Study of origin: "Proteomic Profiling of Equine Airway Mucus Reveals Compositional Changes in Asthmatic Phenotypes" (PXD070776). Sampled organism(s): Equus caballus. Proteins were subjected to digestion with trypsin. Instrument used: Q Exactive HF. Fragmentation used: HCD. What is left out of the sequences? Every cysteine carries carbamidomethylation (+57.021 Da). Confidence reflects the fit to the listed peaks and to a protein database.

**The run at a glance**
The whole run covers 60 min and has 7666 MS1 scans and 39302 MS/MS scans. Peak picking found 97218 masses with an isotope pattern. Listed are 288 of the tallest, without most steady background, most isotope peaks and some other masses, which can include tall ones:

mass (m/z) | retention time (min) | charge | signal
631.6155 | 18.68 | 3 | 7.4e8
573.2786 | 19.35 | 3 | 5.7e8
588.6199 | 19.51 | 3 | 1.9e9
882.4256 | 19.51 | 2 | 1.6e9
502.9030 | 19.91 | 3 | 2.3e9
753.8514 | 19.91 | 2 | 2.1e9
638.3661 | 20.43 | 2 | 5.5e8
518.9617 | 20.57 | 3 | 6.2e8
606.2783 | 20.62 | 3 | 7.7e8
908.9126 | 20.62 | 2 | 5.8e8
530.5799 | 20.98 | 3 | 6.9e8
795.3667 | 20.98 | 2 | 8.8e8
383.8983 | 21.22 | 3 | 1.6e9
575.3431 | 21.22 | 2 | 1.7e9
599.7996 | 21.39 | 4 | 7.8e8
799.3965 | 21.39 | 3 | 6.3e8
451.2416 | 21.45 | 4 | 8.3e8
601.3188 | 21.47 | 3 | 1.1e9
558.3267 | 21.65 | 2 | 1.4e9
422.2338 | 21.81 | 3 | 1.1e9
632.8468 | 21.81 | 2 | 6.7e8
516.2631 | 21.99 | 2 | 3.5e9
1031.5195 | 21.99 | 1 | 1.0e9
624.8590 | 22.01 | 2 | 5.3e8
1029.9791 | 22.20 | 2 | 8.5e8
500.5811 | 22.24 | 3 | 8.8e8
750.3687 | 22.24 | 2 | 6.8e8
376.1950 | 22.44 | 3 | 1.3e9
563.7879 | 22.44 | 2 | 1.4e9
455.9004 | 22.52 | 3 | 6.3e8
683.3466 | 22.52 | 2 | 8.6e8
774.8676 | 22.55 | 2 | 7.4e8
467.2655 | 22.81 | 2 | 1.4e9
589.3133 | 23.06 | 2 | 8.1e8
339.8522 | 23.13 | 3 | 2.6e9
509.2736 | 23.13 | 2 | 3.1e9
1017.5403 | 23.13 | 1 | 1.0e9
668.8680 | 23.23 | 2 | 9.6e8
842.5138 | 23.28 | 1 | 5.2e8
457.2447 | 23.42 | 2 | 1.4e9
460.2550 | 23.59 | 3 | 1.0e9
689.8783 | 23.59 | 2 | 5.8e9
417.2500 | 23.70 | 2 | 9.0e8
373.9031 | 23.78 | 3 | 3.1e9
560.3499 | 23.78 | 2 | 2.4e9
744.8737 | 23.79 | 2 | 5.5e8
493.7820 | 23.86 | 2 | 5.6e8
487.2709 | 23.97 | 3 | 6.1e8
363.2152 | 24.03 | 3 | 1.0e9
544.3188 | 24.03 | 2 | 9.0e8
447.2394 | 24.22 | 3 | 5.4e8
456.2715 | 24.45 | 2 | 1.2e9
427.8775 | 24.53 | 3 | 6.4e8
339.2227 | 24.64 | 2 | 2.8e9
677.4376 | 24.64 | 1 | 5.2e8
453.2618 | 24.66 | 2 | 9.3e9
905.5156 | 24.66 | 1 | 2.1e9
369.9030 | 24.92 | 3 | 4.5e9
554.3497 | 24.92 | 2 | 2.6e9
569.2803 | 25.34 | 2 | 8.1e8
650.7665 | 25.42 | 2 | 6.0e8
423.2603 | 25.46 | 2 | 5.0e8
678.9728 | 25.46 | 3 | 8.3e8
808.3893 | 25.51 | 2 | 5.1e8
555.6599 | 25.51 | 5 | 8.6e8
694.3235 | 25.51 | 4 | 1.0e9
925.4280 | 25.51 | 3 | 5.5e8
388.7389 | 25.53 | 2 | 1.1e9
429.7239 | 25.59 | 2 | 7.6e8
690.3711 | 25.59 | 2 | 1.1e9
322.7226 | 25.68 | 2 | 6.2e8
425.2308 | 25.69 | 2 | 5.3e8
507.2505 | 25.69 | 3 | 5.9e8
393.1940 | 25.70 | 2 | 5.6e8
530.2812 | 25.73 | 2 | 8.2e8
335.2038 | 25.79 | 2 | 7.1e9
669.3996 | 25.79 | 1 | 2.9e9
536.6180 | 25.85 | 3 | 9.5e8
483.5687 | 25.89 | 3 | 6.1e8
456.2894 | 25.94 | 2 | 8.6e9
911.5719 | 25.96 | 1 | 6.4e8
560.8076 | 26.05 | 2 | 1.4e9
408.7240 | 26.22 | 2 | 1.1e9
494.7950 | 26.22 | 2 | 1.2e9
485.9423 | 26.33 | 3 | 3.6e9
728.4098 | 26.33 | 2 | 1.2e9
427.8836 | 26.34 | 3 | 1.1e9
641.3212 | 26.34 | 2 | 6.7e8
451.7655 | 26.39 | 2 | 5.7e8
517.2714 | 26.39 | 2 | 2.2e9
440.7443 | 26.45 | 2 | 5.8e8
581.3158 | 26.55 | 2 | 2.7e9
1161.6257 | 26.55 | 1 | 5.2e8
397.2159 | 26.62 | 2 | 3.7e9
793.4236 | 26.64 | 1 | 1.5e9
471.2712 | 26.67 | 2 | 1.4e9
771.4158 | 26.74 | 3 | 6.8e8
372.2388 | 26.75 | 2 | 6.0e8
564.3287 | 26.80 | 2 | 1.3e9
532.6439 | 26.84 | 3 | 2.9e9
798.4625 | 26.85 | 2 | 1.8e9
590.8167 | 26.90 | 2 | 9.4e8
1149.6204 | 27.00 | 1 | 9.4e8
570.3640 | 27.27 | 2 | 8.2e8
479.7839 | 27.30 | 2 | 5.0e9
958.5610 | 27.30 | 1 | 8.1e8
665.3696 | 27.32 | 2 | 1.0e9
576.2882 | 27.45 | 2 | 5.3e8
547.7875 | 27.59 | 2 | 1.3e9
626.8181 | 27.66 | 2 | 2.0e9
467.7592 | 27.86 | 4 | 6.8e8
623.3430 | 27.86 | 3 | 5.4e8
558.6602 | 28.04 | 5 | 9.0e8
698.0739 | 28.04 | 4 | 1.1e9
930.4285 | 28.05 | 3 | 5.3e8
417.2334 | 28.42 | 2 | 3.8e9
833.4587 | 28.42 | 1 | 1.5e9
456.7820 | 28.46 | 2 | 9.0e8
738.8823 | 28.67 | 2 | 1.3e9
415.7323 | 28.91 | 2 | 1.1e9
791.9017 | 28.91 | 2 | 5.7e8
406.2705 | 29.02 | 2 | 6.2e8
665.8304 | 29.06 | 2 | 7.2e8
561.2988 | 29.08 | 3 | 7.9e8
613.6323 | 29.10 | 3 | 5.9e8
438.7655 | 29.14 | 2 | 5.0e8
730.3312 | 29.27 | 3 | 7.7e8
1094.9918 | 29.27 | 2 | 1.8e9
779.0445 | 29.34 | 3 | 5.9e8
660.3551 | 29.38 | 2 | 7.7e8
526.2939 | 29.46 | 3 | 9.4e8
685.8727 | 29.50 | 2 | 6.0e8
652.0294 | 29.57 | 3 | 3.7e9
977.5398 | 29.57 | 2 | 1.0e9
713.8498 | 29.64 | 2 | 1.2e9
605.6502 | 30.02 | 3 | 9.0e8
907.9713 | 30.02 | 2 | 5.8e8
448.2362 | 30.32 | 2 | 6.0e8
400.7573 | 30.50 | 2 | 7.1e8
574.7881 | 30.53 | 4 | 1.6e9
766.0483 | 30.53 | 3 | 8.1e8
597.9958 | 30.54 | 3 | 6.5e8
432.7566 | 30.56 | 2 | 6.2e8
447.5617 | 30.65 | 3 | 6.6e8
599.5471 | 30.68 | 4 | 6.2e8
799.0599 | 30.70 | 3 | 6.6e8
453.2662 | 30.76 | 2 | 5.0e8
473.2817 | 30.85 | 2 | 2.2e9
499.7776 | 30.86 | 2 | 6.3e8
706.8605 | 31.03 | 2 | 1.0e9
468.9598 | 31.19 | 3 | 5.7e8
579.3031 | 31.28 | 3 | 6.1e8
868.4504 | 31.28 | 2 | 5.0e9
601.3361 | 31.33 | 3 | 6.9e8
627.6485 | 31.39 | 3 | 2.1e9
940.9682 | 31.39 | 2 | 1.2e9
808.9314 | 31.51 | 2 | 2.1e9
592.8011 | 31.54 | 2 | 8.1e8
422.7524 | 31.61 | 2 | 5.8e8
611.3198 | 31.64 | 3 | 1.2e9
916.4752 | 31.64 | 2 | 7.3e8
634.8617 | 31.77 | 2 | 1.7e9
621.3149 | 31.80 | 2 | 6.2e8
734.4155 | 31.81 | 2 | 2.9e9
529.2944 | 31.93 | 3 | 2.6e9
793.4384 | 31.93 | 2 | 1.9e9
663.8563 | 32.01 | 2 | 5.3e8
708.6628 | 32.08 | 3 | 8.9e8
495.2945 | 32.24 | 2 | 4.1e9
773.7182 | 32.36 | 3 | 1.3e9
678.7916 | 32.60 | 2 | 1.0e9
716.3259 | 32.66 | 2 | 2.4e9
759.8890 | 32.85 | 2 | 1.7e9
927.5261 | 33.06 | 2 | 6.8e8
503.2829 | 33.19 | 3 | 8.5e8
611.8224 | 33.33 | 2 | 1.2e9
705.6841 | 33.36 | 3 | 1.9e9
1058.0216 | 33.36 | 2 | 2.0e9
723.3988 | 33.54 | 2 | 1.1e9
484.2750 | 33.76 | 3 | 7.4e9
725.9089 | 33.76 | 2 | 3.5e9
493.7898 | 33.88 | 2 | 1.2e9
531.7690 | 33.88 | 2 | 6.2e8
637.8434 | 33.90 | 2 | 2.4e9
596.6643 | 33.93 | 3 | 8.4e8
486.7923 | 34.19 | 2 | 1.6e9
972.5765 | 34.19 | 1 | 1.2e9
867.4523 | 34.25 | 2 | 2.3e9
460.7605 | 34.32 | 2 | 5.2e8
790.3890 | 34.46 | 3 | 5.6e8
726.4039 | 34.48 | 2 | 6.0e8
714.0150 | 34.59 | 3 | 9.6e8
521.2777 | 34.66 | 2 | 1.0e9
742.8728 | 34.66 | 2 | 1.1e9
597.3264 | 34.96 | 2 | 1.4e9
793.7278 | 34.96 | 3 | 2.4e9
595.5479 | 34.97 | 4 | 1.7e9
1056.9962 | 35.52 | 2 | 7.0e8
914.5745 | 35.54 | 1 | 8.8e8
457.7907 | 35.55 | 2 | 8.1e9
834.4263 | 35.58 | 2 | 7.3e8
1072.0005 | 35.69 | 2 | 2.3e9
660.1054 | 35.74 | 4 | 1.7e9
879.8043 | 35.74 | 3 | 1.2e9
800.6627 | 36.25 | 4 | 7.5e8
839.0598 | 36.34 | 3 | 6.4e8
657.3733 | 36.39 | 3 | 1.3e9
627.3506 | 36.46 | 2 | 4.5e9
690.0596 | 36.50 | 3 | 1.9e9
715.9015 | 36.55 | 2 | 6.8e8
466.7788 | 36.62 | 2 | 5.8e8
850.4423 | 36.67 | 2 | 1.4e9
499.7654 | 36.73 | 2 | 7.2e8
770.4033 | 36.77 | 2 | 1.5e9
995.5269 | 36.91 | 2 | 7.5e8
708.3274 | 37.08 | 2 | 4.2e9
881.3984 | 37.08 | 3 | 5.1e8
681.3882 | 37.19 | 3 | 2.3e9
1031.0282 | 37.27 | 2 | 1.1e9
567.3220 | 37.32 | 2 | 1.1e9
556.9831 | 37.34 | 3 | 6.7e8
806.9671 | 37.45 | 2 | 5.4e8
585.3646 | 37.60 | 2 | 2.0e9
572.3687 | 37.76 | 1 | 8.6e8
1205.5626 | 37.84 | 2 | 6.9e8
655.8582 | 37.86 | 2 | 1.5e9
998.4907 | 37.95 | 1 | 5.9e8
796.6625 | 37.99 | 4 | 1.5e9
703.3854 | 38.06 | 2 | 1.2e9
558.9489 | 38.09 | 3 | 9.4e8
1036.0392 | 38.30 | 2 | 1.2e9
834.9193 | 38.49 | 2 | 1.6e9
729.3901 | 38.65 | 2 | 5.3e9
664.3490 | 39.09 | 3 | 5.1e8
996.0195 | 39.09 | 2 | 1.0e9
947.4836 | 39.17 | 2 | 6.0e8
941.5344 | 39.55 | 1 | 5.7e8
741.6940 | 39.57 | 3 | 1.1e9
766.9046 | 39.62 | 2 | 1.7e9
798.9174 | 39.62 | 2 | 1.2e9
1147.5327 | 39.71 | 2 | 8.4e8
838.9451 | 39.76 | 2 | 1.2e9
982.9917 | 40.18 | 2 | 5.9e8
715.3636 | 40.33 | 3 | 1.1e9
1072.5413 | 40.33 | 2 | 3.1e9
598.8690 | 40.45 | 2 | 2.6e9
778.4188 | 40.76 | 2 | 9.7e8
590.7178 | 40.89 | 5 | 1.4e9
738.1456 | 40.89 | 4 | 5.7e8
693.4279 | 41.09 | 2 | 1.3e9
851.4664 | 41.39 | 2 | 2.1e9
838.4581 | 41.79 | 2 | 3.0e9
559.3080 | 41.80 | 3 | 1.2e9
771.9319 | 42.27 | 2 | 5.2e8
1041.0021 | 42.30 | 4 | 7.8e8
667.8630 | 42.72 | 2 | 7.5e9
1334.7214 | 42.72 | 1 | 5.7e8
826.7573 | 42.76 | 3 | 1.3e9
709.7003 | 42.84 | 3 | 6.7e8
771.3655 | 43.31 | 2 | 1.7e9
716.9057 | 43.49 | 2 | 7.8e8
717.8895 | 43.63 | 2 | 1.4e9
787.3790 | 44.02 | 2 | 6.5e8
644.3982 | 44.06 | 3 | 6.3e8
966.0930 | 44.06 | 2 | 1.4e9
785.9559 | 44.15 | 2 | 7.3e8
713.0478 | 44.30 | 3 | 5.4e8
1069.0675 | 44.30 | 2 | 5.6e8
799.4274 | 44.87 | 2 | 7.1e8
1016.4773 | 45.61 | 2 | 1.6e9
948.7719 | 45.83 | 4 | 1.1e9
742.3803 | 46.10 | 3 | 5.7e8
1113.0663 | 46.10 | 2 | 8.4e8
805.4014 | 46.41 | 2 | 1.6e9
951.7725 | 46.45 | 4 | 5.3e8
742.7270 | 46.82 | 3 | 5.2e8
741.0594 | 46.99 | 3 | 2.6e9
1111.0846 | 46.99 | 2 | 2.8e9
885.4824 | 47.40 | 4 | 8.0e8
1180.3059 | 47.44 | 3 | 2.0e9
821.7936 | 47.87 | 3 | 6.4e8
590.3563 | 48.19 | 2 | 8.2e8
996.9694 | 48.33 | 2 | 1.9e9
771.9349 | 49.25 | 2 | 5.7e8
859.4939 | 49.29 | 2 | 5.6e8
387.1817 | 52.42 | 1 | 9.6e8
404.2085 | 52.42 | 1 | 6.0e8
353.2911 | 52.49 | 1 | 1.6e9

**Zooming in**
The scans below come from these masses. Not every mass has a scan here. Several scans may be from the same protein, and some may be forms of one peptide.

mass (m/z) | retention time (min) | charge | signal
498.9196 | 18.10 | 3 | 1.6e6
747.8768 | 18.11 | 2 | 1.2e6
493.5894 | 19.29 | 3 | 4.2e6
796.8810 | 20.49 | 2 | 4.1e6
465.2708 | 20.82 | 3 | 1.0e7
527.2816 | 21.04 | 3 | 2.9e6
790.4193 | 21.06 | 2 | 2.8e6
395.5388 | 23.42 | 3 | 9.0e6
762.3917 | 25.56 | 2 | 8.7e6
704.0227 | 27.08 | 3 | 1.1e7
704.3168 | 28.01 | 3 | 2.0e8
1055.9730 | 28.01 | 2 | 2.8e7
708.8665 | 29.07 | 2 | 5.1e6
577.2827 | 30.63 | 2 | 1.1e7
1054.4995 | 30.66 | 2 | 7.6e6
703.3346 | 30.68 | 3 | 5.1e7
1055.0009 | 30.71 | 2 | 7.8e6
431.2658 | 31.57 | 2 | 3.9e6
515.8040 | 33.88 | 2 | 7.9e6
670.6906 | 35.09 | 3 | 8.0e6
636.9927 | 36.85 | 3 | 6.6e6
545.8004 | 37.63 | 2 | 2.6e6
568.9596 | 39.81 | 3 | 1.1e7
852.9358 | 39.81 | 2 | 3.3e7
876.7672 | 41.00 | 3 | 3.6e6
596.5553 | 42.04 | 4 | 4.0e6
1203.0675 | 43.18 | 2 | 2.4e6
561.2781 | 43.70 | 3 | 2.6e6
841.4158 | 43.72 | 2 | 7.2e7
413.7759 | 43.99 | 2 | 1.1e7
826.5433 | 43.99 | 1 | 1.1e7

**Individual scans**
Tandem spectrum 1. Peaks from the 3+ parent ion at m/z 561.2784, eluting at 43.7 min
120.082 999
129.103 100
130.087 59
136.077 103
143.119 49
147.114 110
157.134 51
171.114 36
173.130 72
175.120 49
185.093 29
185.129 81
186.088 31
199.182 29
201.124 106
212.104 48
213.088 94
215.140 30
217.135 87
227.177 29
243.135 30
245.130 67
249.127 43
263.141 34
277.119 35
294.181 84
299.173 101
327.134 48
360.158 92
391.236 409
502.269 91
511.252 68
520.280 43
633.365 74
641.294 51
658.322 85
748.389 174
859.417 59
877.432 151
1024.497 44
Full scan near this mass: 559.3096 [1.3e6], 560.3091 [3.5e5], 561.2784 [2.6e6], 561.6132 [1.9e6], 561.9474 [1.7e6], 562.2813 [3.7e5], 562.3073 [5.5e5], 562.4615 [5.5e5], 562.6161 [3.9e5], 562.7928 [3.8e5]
Top candidate: IANPDFFEDLEPFK (99%)
Assigned peaks:
- 147.114: y(1)+
- 294.181: y(2)+
- 391.236: y(3)+
- 520.280: y(4)+
- 633.365: y(5)+
- 748.389: y(6)+
- 877.432: y(7)+
- 1024.497: y(8)+
- 185.129: b(2)+
- 299.173: b(3)+
- 511.252: b(5)+
- 658.322: b(6)+
- 129.103: y(1)-H2O+
- 130.087: y(1)-NH3+
- 502.269: y(4)-H2O+
- 859.417: y(7)-H2O+
- 641.294: b(6)-NH3+
- 157.134: a(2)+
- 185.093: PD-CO internal
- 186.088: AN internal
- 212.104: NP internal
- 213.088: PD internal
- 215.140: LE-CO internal
- 217.135: PF-CO internal
- 243.135: LE internal
- 245.130: PF internal
- 249.127: FE-CO internal
- 277.119: FE internal
- 327.134: NPD internal
- 360.158: PDF internal
- 120.082: imm(F)

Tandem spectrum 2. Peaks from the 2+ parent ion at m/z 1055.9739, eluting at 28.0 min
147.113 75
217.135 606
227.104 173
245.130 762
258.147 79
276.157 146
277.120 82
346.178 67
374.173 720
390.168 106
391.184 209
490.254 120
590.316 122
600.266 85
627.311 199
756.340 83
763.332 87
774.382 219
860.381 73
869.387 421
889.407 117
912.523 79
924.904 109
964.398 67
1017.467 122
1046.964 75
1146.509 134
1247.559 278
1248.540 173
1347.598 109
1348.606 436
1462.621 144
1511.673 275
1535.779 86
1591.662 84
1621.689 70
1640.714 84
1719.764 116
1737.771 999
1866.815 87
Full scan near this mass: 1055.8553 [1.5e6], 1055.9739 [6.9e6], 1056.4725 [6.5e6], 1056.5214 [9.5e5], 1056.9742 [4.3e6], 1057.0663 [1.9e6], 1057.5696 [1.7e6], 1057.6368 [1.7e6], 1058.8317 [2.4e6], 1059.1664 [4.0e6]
Top candidate: PFEPEYTTEQDFHVDEK (99%)
Assigned peaks:
- 147.113: y(1)+
- 276.157: y(2)+
- 391.184: y(3)+
- 490.254: y(4)+
- 627.311: y(5)+
- 774.382: y(6)+
- 889.407: y(7)+
- 1017.467: y(8)+
- 1146.509: y(9)+
- 1247.559: y(10)+
- 1348.606: y(11)+
- 1511.673: y(12)+
- 756.340: y(12)++
- 1640.714: y(13)+
- 1737.771: y(14)+
- 869.387: y(14)++
- 1866.815: y(15)+
- 245.130: b(2)+
- 374.173: b(3)+
- 600.266: b(5)+
- 763.332: b(6)+
- 1621.689: b(13)+
- 258.147: y(2)-H2O+
- 1719.764: y(14)-H2O+
- 860.381: y(14)-H2O++
- 924.904: y(15)-H2O++
- 217.135: a(2)+
- 346.178: a(3)+
- 1046.964: p-H2O++
- 227.104: EP internal
- 277.120: FE internal
- 390.168: PEY internal

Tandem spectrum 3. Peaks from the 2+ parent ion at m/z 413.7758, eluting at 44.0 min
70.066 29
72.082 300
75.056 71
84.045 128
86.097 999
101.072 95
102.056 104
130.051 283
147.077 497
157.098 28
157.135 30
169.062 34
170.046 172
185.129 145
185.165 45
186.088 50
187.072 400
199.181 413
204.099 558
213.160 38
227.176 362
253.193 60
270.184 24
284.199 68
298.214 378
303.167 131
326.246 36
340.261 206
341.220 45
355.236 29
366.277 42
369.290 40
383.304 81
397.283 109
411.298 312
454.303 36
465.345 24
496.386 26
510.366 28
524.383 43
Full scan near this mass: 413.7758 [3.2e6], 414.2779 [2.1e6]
Top candidate: LLLAIVGQ (85%)
Assigned peaks:
- 147.077: y(1)+
- 204.099: y(2)+
- 303.167: y(3)+
- 227.176: b(2)+
- 340.261: b(3)+
- 411.298: b(4)+
- 524.383: b(5)+
- 130.051: y(1)-NH3+
- 186.088: y(2)-H2O+
- 187.072: y(2)-NH3+
- 199.181: a(2)+
- 383.304: a(4)+
- 496.386: a(5)+
- 157.098: VG internal
- 157.135: LA-CO internal
- 185.129: LA internal
- 185.165: IV-CO internal
- 213.160: IV internal
- 270.184: IVG internal
- 284.199: AIV internal
- 298.214: LLA internal
- 341.220: AIVG internal
- 397.283: LAIV internal
- 72.082: imm(V)
- 84.045: imm(Q-NH3)
- 86.097: imm(L/I)
- 101.072: imm(Q)

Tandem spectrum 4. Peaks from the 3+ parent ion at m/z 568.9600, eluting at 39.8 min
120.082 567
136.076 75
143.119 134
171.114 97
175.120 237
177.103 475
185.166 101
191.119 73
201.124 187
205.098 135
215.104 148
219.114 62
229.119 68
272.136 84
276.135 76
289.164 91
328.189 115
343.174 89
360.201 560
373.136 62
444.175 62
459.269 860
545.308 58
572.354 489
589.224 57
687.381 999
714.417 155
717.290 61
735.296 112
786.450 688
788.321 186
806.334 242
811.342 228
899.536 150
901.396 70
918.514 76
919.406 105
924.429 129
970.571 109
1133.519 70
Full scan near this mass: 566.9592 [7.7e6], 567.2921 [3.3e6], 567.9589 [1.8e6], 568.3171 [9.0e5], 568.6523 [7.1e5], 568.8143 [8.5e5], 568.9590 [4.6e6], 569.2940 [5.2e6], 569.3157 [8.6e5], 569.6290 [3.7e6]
Top candidate: GFGTDEQAIVDIVANR (99%)
Assigned peaks:
- 175.120: y(1)+
- 289.164: y(2)+
- 360.201: y(3)+
- 459.269: y(4)+
- 572.354: y(5)+
- 687.381: y(6)+
- 786.450: y(7)+
- 899.536: y(8)+
- 970.571: y(9)+
- 205.098: b(2)+
- 735.296: b(7)+
- 806.334: b(8)+
- 1133.519: b(11)+
- 272.136: y(2)-NH3+
- 343.174: y(3)-NH3+
- 589.224: b(6)-H2O+
- 717.290: b(7)-H2O+
- 788.321: b(8)-H2O+
- 177.103: a(2)+
- 143.119: VA-CO internal
- 171.114: VA internal
- 201.124: DI-CO internal
- 215.104: VD internal
- 229.119: DI internal
- 328.189: IVD internal
- 373.136: DEQ internal
- 444.175: DEQA internal
- 120.082: imm(F)

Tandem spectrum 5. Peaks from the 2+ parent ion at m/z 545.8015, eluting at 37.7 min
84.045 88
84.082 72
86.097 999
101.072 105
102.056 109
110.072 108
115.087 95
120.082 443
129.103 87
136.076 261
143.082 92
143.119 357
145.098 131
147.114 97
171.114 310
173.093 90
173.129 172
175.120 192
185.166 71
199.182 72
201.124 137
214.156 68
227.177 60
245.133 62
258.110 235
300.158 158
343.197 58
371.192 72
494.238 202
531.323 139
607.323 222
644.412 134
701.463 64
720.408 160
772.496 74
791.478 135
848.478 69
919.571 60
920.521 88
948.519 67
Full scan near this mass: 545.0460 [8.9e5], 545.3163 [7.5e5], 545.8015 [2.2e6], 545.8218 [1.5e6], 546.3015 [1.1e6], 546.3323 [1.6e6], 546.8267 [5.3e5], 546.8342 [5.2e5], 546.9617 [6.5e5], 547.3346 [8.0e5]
Top candidate: AADLLLGFDR (99%)
Assigned peaks:
- 175.120: y(1)+
- 494.238: y(4)+
- 607.323: y(5)+
- 720.408: y(6)+
- 948.519: y(8)+
- 143.082: b(2)+
- 258.110: b(3)+
- 371.192: b(4)+
- 115.087: a(2)+
- 343.197: a(4)+
- 143.119: LG-CO internal
- 171.114: LG internal
- 199.182: LL-CO internal
- 227.177: LL internal
- 300.158: ADL internal
- 86.097: imm(L/I)
- 120.082: imm(F)

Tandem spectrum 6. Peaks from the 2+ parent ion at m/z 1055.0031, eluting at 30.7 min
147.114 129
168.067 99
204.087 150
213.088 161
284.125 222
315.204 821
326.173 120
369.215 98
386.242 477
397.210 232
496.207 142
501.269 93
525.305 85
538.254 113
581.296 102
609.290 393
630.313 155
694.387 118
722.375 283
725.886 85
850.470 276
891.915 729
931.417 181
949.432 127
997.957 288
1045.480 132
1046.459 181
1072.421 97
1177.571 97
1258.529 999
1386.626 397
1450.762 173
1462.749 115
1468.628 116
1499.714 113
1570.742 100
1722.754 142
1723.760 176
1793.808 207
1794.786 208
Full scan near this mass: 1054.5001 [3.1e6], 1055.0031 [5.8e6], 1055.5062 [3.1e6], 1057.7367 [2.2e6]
Top candidate: IPDPDAIKPDDWDEDAPAK with an M+1 precursor (99%)
Assigned peaks:
- 147.114: y(1)+
- 315.204: y(3)+
- 386.242: y(4)+
- 501.269: y(5)+
- 630.313: y(6)+
- 931.417: y(8)+
- 1258.529: y(11)+
- 1386.626: y(12)+
- 1499.714: y(13)+
- 1570.742: y(14)+
- 891.915: y(16)++
- 949.432: y(17)++
- 997.957: y(18)++
- 326.173: b(3)+
- 538.254: b(5)+
- 609.290: b(6)+
- 722.375: b(7)+
- 850.470: b(8)+
- 1177.571: b(11)+
- 1722.754: b(15)+
- 1793.808: b(16)+
- 369.215: y(4)-NH3+
- 581.296: a(6)+
- 213.088: PD internal
- 284.125: PDA internal
- 397.210: PDAI internal
- 496.207: PDPDA internal
- 525.305: PDAIK internal
- 1723.760: b(15)+ iso1

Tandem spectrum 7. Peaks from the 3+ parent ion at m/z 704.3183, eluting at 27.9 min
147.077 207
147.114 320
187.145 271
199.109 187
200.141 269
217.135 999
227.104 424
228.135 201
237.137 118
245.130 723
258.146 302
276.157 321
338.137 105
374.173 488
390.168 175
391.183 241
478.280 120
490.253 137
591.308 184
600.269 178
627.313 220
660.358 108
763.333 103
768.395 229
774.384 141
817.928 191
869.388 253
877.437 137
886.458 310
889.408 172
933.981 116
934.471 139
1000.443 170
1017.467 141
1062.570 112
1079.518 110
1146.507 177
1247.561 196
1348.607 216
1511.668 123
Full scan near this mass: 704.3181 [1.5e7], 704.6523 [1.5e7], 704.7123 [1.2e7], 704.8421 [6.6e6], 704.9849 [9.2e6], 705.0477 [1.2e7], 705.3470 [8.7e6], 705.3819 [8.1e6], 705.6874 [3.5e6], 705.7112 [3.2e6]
The same neutral mass as scan 2, at another charge and at about the same time. Shared peaks include scan 2's y(6)+, y(7)+, y(8)+, y(9)+, y(10)+, y(11)+, y(12)+ and y(14)++.
Top candidate: PFEPEYTTEQDFHVDEK (99%)
Assigned peaks:
- 147.114: y(1)+
- 276.157: y(2)+
- 391.183: y(3)+
- 490.253: y(4)+
- 627.313: y(5)+
- 774.384: y(6)+
- 889.408: y(7)+
- 1017.467: y(8)+
- 1146.507: y(9)+
- 1247.561: y(10)+
- 1348.607: y(11)+
- 1511.668: y(12)+
- 869.388: y(14)++
- 245.130: b(2)+
- 374.173: b(3)+
- 600.269: b(5)+
- 763.333: b(6)+
- 258.146: y(2)-H2O+
- 1000.443: y(8)-NH3+
- 217.135: a(2)+
- 199.109: EP-CO internal
- 227.104: EP internal
- 237.137: HV internal
- 390.168: PEY internal

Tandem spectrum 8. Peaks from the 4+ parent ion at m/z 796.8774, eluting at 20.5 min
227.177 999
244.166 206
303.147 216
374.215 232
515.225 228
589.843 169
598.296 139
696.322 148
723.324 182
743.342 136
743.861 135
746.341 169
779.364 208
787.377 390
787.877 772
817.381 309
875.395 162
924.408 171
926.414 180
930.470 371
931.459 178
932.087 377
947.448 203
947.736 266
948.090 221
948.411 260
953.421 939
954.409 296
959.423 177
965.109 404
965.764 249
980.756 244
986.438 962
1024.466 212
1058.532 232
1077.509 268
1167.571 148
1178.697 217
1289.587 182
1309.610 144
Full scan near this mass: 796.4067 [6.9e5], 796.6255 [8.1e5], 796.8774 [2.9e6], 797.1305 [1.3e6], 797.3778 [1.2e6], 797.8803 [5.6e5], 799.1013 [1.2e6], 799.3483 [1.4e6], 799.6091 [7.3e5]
Top candidate: LLVSM[+15.9949]CQGNRDENQNVNHQLAQEDAQR with an M+1 precursor (90%)
Assigned peaks:
- 374.215: y(3)+
- 746.341: y(6)+
- 817.381: y(7)+
- 930.470: y(8)+
- 1058.532: y(9)+
- 598.296: y(10)++
- 947.448: y(16)++
- 779.364: y(20)+++
- 875.395: y(22)+++
- 924.408: y(23)+++
- 953.421: y(24)+++
- 986.438: y(25)+++
- 227.177: b(2)+
- 515.225: NRDE internal

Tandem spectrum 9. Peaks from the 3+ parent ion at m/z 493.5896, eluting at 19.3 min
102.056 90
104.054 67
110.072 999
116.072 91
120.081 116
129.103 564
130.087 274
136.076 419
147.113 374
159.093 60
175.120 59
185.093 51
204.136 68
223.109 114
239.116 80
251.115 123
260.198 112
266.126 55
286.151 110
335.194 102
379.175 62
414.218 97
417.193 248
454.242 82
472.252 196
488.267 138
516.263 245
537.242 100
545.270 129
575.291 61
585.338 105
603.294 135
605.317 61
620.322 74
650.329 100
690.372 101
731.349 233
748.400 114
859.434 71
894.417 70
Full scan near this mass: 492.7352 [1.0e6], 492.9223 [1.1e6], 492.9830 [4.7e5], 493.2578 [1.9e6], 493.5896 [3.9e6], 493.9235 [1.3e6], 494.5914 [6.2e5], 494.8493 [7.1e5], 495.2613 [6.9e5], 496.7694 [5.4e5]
Top candidate: REMVSQYLHTSK (99%)
Assigned peaks:
- 147.113: y(1)+
- 335.194: y(3)+
- 472.252: y(4)+
- 585.338: y(5)+
- 748.400: y(6)+
- 286.151: b(2)+
- 417.193: b(3)+
- 516.263: b(4)+
- 603.294: b(5)+
- 731.349: b(6)+
- 894.417: b(7)+
- 129.103: y(1)-H2O+
- 130.087: y(1)-NH3+
- 159.093: y(3)-H2O++
- 454.242: y(4)-H2O+
- 859.434: y(7)-NH3+
- 488.267: a(4)+
- 239.116: HT internal
- 414.218: YLH internal
- 102.056: imm(E)
- 104.054: imm(M)
- 110.072: imm(H)
- 136.076: imm(Y)

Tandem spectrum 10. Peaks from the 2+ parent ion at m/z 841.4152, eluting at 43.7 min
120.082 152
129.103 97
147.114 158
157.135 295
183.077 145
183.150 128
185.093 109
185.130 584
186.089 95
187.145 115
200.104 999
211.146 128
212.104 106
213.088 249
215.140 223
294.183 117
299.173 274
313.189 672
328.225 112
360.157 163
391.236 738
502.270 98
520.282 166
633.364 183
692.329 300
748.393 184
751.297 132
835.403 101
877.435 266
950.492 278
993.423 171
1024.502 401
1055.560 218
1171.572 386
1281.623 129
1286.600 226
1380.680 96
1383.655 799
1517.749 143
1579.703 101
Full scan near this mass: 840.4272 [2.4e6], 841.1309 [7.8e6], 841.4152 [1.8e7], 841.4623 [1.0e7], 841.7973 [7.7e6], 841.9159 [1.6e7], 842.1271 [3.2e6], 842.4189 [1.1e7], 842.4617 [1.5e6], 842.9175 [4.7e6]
The same neutral mass as scan 1, in a different charge state and at about the same time. The peaks in common include scan 1's y(1)+, y(2)+, y(3)+, y(4)+, y(5)+, y(6)+, y(7)+ and y(8)+.
Top candidate: IANPDFFEDLEPFK (99%)
Assigned peaks:
- 147.114: y(1)+
- 294.183: y(2)+
- 391.236: y(3)+
- 520.282: y(4)+
- 633.364: y(5)+
- 748.393: y(6)+
- 877.435: y(7)+
- 1024.502: y(8)+
- 1171.572: y(9)+
- 1286.600: y(10)+
- 1383.655: y(11)+
- 692.329: y(11)++
- 185.130: b(2)+
- 299.173: b(3)+
- 129.103: y(1)-H2O+
- 502.270: y(4)-H2O+
- 157.135: a(2)+
- 185.093: PD-CO internal
- 186.089: AN internal
- 212.104: NP internal
- 213.088: PD internal
- 360.157: PDF internal
- 751.297: PDFFED internal
- 120.082: imm(F)

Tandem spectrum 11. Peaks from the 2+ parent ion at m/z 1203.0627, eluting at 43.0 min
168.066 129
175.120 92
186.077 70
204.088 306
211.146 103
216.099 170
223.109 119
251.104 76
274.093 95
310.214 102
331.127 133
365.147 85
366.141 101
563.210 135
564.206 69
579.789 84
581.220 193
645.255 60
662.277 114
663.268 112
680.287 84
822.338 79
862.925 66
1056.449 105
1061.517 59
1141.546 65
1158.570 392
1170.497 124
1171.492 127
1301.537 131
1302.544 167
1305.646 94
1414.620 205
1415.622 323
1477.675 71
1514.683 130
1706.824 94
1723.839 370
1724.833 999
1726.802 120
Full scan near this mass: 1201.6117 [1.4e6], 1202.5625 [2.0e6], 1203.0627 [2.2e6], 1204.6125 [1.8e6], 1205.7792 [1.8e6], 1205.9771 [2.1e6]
Top candidate: SYNTDVPLVLMNSFNTDEDTK with an M+2 precursor (90%)
Assigned peaks:
- 822.338: y(7)+
- 1056.449: y(9)+
- 1170.497: y(10)+
- 1301.537: y(11)+
- 1414.620: y(12)+
- 1723.839: y(15)+
- 251.104: b(2)+
- 365.147: b(3)+
- 581.220: b(5)+
- 680.287: b(6)+
- 563.210: b(5)-H2O+
- 662.277: b(6)-H2O+
- 663.268: b(6)-NH3+
- 223.109: a(2)+
- 310.214: VPL internal
- 331.127: NTD internal
- 1171.492: y(10)+ iso1
- 1302.544: y(11)+ iso1
- 1415.622: y(12)+ iso1
- 1724.833: y(15)+ iso1

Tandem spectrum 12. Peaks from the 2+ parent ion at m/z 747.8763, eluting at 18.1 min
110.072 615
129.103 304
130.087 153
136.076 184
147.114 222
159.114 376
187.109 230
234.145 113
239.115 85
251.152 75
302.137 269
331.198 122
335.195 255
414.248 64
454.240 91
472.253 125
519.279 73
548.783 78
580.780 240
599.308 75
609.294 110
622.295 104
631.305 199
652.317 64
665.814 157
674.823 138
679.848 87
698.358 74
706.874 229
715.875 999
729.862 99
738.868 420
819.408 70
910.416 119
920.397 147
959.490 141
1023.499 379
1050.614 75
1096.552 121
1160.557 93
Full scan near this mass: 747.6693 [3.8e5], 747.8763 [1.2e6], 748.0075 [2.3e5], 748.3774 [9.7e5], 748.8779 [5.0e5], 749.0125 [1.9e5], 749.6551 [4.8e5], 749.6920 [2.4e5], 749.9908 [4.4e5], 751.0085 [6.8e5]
Against scan 9, the neutral mass is about 15.99 Da heavier. The peaks in common include scan 9's y(1)+, y(3)+ and y(4)+. Moved by the same mass: scan 9's b(7)+ to 910.416.
Top candidate: REM[+15.9949]VSQYLHTSK (90%)
Assigned peaks:
- 147.114: y(1)+
- 234.145: y(2)+
- 335.195: y(3)+
- 472.253: y(4)+
- 910.416: b(7)+
- 1023.499: b(8)+
- 1160.557: b(9)+
- 580.780: b(9)++
- 631.305: b(10)++
- 674.823: b(11)++
- 129.103: y(1)-H2O+
- 130.087: y(1)-NH3+
- 454.240: y(4)-H2O+
- 1096.552: b(9)-CH4SO+
- 622.295: b(10)-H2O++
- 665.814: b(11)-H2O++
- 715.875: p-CH4SO++
- 738.868: p-H2O++
- 159.114: VS-CO internal
- 187.109: VS internal
- 239.115: HT internal
- 251.152: LH internal
- 110.072: imm(H)
- 136.076: imm(Y)

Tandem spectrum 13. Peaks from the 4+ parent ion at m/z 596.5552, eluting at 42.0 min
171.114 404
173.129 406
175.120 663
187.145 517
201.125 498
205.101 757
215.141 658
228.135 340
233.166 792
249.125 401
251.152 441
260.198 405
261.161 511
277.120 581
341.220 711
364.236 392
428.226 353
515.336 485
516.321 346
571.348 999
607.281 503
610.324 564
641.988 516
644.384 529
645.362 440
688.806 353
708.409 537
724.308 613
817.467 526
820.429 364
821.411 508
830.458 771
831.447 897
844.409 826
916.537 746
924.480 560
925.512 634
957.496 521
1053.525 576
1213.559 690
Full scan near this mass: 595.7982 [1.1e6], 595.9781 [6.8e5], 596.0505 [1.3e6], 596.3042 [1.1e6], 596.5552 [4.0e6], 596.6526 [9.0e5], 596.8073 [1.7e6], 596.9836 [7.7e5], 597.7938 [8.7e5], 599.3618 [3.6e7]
Top candidate: MTLLHFLAELCETDHPDVLK with an M+1 precursor (90%)
Assigned peaks:
- 260.198: y(2)+
- 571.348: y(5)+
- 708.409: y(6)+
- 924.480: y(8)+
- 1053.525: y(9)+
- 1213.559: y(10)+
- 607.281: y(10)++
- 641.988: y(16)+++
- 205.101: a(2)+
- 364.236: LLH internal

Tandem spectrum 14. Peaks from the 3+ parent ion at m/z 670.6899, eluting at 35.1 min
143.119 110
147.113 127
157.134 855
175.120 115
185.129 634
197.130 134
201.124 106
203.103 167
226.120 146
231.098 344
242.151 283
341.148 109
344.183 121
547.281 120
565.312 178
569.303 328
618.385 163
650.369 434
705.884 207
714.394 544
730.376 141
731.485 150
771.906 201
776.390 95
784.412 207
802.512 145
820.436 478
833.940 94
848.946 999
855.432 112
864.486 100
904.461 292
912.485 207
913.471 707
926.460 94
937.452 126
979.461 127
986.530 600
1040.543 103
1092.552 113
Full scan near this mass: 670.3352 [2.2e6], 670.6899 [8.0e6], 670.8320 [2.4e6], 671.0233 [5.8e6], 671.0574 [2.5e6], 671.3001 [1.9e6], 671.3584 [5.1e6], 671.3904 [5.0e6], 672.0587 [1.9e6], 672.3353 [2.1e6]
Top candidate: ALEGPDQGITEILMNRPR (90%)
Assigned peaks:
- 175.120: y(1)+
- 565.312: y(9)++
- 650.369: y(11)++
- 714.394: y(12)++
- 771.906: y(13)++
- 820.436: y(14)++
- 848.946: y(15)++
- 913.471: y(16)++
- 185.129: b(2)+
- 705.884: y(12)-NH3++
- 904.461: y(16)-H2O++
- 157.134: a(2)+
- 203.103: TE-CO internal
- 231.098: TE internal
- 341.148: PDQ internal
- 344.183: ITE internal

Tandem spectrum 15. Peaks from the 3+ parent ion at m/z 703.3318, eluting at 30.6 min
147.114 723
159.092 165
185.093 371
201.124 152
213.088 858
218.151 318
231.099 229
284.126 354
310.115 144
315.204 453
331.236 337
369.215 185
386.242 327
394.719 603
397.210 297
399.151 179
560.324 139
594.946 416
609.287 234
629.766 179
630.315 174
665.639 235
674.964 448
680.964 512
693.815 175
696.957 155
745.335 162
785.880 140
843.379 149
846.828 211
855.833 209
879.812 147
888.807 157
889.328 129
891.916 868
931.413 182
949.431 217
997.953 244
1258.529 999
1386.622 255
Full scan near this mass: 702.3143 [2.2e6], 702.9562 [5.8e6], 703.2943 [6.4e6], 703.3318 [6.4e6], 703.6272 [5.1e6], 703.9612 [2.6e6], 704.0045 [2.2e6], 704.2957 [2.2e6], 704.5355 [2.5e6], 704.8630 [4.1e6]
Top candidate: IPDPDAIKPDDWDEDAPAK (90%)
Assigned peaks:
- 147.114: y(1)+
- 218.151: y(2)+
- 315.204: y(3)+
- 386.242: y(4)+
- 630.315: y(6)+
- 745.335: y(7)+
- 931.413: y(8)+
- 1258.529: y(11)+
- 629.766: y(11)++
- 1386.622: y(12)+
- 693.815: y(12)++
- 785.880: y(14)++
- 891.916: y(16)++
- 594.946: y(16)+++
- 949.431: y(17)++
- 997.953: y(18)++
- 665.639: y(18)+++
- 609.287: b(6)+
- 201.124: y(2)-NH3+
- 369.215: y(4)-NH3+
- 185.093: PD-CO internal
- 213.088: PD internal
- 284.126: PDA internal
- 397.210: PDAI internal
- 399.151: DPDA internal
- 159.092: imm(W)

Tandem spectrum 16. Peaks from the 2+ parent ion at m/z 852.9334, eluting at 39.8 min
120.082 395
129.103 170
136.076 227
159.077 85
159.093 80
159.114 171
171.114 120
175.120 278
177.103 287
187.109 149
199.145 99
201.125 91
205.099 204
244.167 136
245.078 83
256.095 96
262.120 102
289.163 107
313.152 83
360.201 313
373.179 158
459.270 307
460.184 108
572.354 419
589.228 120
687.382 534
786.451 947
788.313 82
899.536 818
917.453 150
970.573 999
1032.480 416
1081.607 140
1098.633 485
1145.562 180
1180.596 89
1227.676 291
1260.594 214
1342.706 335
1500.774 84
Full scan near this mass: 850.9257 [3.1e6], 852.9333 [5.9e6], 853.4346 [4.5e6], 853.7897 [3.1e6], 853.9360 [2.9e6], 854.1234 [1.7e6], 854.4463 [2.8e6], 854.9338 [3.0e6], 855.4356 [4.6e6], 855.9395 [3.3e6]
Same neutral mass as scan 4, at another charge and at about the same time. Shared peaks include scan 4's y(2)+, y(3)+, y(4)+, y(5)+, y(6)+, y(7)+, y(8)+ and y(9)+.
Top candidate: GFGTDEQAIVDIVANR (99%)
Assigned peaks:
- 175.120: y(1)+
- 289.163: y(2)+
- 360.201: y(3)+
- 459.270: y(4)+
- 572.354: y(5)+
- 687.382: y(6)+
- 786.451: y(7)+
- 899.536: y(8)+
- 970.573: y(9)+
- 1098.633: y(10)+
- 1227.676: y(11)+
- 1342.706: y(12)+
- 1500.774: y(14)+
- 205.099: b(2)+
- 262.120: b(3)+
- 1081.607: y(10)-NH3+
- 460.184: b(5)-H2O+
- 589.228: b(6)-H2O+
- 177.103: a(2)+
- 159.077: GT internal
- 171.114: VA internal
- 245.078: DE internal
- 120.082: imm(F)

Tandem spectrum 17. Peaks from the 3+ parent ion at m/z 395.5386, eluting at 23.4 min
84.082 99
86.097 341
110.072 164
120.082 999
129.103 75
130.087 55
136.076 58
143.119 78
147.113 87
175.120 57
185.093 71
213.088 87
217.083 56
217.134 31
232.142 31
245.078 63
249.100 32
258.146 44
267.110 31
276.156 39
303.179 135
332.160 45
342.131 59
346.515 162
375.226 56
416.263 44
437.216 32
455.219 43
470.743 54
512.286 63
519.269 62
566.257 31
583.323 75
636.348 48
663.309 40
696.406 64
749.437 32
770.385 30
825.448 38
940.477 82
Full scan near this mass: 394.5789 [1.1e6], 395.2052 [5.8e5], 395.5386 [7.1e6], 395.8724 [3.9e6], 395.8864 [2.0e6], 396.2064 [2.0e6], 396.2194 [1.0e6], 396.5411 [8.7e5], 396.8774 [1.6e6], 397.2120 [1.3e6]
Top candidate: FPDELAHVEK (99%)
Assigned peaks:
- 147.113: y(1)+
- 276.156: y(2)+
- 375.226: y(3)+
- 512.286: y(4)+
- 583.323: y(5)+
- 696.406: y(6)+
- 825.448: y(7)+
- 940.477: y(8)+
- 470.743: y(8)++
- 519.269: y(9)++
- 346.515: y(9)+++
- 129.103: y(1)-H2O+
- 130.087: y(1)-NH3+
- 258.146: y(2)-H2O+
- 217.134: a(2)+
- 332.160: a(3)+
- 185.093: PD-CO internal
- 213.088: PD internal
- 217.083: DE-CO internal
- 245.078: DE internal
- 342.131: PDE internal
- 437.216: AHVE internal
- 455.219: PDEL internal
- 663.309: PDELAH internal
- 84.082: imm(K-NH3)
- 86.097: imm(L/I)
- 110.072: imm(H)
- 120.082: imm(F)

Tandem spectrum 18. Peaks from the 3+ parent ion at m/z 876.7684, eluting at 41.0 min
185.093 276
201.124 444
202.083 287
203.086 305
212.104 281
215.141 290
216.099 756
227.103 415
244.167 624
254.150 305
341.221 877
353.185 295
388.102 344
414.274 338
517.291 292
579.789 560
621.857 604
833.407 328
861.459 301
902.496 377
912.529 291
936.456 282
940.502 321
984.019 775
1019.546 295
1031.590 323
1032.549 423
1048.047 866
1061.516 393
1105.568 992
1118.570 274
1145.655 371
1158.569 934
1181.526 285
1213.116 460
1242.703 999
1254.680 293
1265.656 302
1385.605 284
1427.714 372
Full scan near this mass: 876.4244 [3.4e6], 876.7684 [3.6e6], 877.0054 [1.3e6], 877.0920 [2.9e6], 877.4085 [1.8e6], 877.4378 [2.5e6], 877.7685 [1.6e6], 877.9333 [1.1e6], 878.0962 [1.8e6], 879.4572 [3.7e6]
Top candidate: AMSQDGASQFQEVIRQELEFSVK with an M+1 precursor (90%)
Assigned peaks:
- 940.502: y(15)++
- 984.019: y(16)++
- 1019.546: y(17)++
- 1048.047: y(18)++
- 1105.568: y(19)++
- 1213.116: y(21)++
- 203.086: b(2)+
- 1118.570: y(9)-NH3+
- 216.099: GAS internal

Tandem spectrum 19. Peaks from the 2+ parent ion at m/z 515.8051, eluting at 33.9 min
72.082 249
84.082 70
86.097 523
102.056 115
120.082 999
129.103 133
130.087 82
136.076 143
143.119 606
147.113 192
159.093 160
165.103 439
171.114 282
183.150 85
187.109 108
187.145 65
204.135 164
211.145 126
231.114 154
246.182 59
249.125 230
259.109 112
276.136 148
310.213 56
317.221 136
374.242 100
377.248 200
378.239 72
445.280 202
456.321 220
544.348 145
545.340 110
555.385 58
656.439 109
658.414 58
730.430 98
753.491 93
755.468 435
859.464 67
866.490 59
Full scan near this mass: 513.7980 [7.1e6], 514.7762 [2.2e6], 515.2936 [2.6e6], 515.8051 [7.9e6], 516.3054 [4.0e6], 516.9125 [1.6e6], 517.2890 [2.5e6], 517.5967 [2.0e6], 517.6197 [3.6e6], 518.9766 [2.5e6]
Top candidate: FQPLLDGLK (85%)
Assigned peaks:
- 147.113: y(1)+
- 317.221: y(3)+
- 658.414: y(6)+
- 755.468: y(7)+
- 378.239: y(7)++
- 276.136: b(2)+
- 129.103: y(1)-H2O+
- 130.087: y(1)-NH3+
- 259.109: b(2)-NH3+
- 866.490: b(8)-H2O+
- 84.082: imm(K-NH3)
- 86.097: imm(L/I)
- 120.082: imm(F)

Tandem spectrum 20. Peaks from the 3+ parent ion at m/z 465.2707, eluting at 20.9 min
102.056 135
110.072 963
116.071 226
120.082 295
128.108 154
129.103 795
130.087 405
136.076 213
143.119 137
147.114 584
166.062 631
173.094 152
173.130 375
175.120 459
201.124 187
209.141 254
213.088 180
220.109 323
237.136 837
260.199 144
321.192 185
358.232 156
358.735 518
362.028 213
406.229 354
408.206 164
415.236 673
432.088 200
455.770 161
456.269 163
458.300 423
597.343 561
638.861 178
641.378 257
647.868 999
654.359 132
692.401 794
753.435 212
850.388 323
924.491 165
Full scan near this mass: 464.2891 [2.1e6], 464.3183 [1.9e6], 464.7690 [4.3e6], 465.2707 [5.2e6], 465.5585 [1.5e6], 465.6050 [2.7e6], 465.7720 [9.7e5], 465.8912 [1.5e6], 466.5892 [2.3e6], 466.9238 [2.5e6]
Top candidate: VTLRPGEPQQLR (90%)
Assigned peaks:
- 175.120: y(1)+
- 641.378: y(5)+
- 321.192: y(5)++
- 924.491: y(8)+
- 597.343: y(10)++
- 647.868: y(11)++
- 201.124: b(2)+
- 753.435: b(7)+
- 638.861: y(11)-H2O++
- 173.130: a(2)+
- 102.056: imm(E)

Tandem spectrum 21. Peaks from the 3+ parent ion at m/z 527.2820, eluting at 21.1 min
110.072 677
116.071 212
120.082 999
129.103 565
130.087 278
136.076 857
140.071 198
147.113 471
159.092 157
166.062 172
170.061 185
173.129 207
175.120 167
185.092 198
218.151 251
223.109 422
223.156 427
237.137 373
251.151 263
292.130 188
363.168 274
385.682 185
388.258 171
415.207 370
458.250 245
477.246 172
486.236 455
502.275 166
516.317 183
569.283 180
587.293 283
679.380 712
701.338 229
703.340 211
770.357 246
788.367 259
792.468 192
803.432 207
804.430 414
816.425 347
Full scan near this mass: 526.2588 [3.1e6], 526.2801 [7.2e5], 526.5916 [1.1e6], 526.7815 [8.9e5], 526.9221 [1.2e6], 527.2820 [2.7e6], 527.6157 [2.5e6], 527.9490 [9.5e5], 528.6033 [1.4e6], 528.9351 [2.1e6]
Top candidate: RGSNATNSLYQAVAK (99%)
Assigned peaks:
- 147.113: y(1)+
- 218.151: y(2)+
- 388.258: y(4)+
- 516.317: y(5)+
- 679.380: y(6)+
- 792.468: y(7)+
- 415.207: b(4)+
- 587.293: b(6)+
- 701.338: b(7)+
- 788.367: b(8)+
- 129.103: y(1)-H2O+
- 130.087: y(1)-NH3+
- 569.283: b(6)-H2O+
- 770.357: b(8)-H2O+
- 385.682: b(8)-H2O++
- 292.130: YQ internal
- 363.168: YQA internal
- 136.076: imm(Y)

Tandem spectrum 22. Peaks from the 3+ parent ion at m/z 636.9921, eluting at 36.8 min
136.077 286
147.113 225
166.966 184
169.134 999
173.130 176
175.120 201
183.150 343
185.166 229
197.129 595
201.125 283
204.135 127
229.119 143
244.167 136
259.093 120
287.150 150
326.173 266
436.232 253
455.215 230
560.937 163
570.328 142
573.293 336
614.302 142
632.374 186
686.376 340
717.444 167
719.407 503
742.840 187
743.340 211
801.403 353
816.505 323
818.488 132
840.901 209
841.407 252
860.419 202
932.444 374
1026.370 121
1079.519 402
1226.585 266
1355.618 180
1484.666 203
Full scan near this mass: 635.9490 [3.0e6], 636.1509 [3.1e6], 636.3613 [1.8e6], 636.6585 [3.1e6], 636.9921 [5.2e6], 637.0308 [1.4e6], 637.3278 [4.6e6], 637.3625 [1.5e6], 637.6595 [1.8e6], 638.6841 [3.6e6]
Top candidate: KVPVEEFFMDLHNFR with an M+1 precursor (99%)
Assigned peaks:
- 175.120: y(1)+
- 436.232: y(3)+
- 573.293: y(4)+
- 287.150: y(4)++
- 686.376: y(5)+
- 801.403: y(6)+
- 932.444: y(7)+
- 1079.519: y(8)+
- 1226.585: y(9)+
- 1355.618: y(10)+
- 1484.666: y(11)+
- 742.840: y(11)++
- 840.901: y(13)++
- 560.937: y(13)+++
- 204.135: b(4)-NH3++
- 326.173: PVE internal
- 455.215: PVEE internal
- 743.340: y(11)++ iso1
- 841.407: y(13)++ iso1

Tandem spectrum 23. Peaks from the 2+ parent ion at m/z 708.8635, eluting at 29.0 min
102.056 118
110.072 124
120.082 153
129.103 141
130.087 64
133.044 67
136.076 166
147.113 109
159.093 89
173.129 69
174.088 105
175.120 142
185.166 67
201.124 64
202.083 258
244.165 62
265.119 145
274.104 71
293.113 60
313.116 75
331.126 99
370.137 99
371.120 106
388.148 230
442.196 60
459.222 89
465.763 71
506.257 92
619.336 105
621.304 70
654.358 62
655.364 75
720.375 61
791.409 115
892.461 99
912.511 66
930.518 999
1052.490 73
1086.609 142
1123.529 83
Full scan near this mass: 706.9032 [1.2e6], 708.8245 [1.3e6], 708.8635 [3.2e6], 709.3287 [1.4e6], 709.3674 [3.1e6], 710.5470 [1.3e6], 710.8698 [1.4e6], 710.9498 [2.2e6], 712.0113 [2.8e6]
Top candidate: NSEGVPTILEETK (90%)
Assigned peaks:
- 147.113: y(1)+
- 619.336: y(5)+
- 930.518: y(8)+
- 465.763: y(8)++
- 1086.609: y(10)+
- 202.083: b(2)+
- 331.126: b(3)+
- 388.148: b(4)+
- 129.103: y(1)-H2O+
- 130.087: y(1)-NH3+
- 912.511: y(8)-H2O+
- 313.116: b(3)-H2O+
- 370.137: b(4)-H2O+
- 371.120: b(4)-NH3+
- 174.088: a(2)+
- 274.104: SEG internal
- 102.056: imm(E)

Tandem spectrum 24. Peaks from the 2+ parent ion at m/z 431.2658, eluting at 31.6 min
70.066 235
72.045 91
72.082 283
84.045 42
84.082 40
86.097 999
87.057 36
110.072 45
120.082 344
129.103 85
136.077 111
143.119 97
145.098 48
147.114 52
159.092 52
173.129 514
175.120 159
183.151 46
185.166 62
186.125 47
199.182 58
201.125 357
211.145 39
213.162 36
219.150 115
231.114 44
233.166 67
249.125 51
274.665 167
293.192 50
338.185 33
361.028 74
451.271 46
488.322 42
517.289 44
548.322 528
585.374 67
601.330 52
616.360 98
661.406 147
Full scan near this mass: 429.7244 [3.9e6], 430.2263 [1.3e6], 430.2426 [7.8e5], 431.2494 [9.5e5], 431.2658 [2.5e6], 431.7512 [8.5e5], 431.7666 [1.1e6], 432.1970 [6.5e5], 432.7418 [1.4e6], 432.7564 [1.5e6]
Top candidate: SLLPLYR (95%)
Assigned peaks:
- 175.120: y(1)+
- 338.185: y(2)+
- 451.271: y(3)+
- 548.322: y(4)+
- 274.665: y(4)++
- 661.406: y(5)+
- 201.125: b(2)+
- 173.129: a(2)+
- 183.151: LP-CO internal
- 211.145: LP internal
- 70.066: imm(P)
- 86.097: imm(L/I)
- 136.077: imm(Y)

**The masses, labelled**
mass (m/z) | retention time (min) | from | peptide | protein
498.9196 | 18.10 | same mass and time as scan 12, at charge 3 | REM[+15.9949]VSQYLHTSK | DIAPH1
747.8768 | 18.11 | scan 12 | REM[+15.9949]VSQYLHTSK | DIAPH1
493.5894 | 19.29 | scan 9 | REMVSQYLHTSK | DIAPH1
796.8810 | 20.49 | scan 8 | LLVSM[+15.9949]CQGNRDENQNVNHQLAQEDAQR with an M+1 precursor | ANXA7
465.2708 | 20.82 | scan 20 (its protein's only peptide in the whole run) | VTLRPGEPQQLR | ITGB7 (rests on one peptide)
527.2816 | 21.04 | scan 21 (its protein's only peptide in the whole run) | RGSNATNSLYQAVAK | UQCRC2 (rests on one peptide)
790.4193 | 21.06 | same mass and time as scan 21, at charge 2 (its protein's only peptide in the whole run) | RGSNATNSLYQAVAK | UQCRC2 (rests on one peptide)
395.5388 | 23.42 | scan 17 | FPDELAHVEK | DIAPH1
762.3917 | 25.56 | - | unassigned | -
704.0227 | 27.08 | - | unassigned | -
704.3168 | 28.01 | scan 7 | PFEPEYTTEQDFHVDEK | Alpha-1-antiproteinase 2 (P38029)
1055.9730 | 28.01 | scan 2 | PFEPEYTTEQDFHVDEK | Alpha-1-antiproteinase 2 (P38029)
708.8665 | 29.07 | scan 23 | NSEGVPTILEETK | DIAPH1
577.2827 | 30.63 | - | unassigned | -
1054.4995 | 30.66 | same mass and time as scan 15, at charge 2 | IPDPDAIKPDDWDEDAPAK | CANX
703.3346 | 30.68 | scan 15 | IPDPDAIKPDDWDEDAPAK | CANX
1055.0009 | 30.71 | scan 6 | IPDPDAIKPDDWDEDAPAK with an M+1 precursor | CANX
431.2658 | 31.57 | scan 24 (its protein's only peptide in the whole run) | SLLPLYR | DNASE2 (rests on one peptide)
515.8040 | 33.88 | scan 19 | FQPLLDGLK | DIAPH1
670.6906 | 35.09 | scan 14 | ALEGPDQGITEILMNRPR | ECHDC2
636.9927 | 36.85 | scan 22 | KVPVEEFFMDLHNFR with an M+1 precursor | DIAPH1
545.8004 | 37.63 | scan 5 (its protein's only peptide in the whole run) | AADLLLGFDR | SORL1 (rests on one peptide)
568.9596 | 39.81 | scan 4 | GFGTDEQAIVDIVANR | ANXA7
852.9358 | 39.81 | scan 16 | GFGTDEQAIVDIVANR | ANXA7
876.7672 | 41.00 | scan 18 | AMSQDGASQFQEVIRQELEFSVK with an M+1 precursor | UGP2
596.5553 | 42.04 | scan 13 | MTLLHFLAELCETDHPDVLK with an M+1 precursor | DIAPH1
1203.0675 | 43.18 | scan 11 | SYNTDVPLVLMNSFNTDEDTK with an M+2 precursor | UGP2
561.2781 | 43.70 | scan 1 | IANPDFFEDLEPFK | CANX
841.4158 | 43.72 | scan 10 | IANPDFFEDLEPFK | CANX
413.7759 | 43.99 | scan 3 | LLLAIVGQ | ANXA7
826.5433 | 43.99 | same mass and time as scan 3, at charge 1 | LLLAIVGQ | ANXA7

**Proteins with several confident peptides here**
- Scans 1, 6, 10 and 15: 2 peptides of Calnexin (CANX, F6SPH9). These scans cover residues 294-312 and 403-416 of its 586 residues.
- Scans 3, 4, 8 and 16: 3 peptides of Annexin (ANXA7, A0A5F5PP70). These scans cover residues 200-215, 322-348 and 481-488 of its 488 residues.
- Scans 9, 12, 13, 17, 19, 22 and 23: 6 peptides of Protein diaphanous homolog 1 (DIAPH1, F6Y6I7). These scans cover residues 113-124, 286-294, 1045-1074, 1156-1170 and 1281-1293 of its 1300 residues.
- Scans 11 and 18: 2 peptides of UTP--glucose-1-phosphate uridylyltransferase (UGP2, A0A9L0SRU3). These scans cover residues 35-57 and 176-196 of its 532 residues.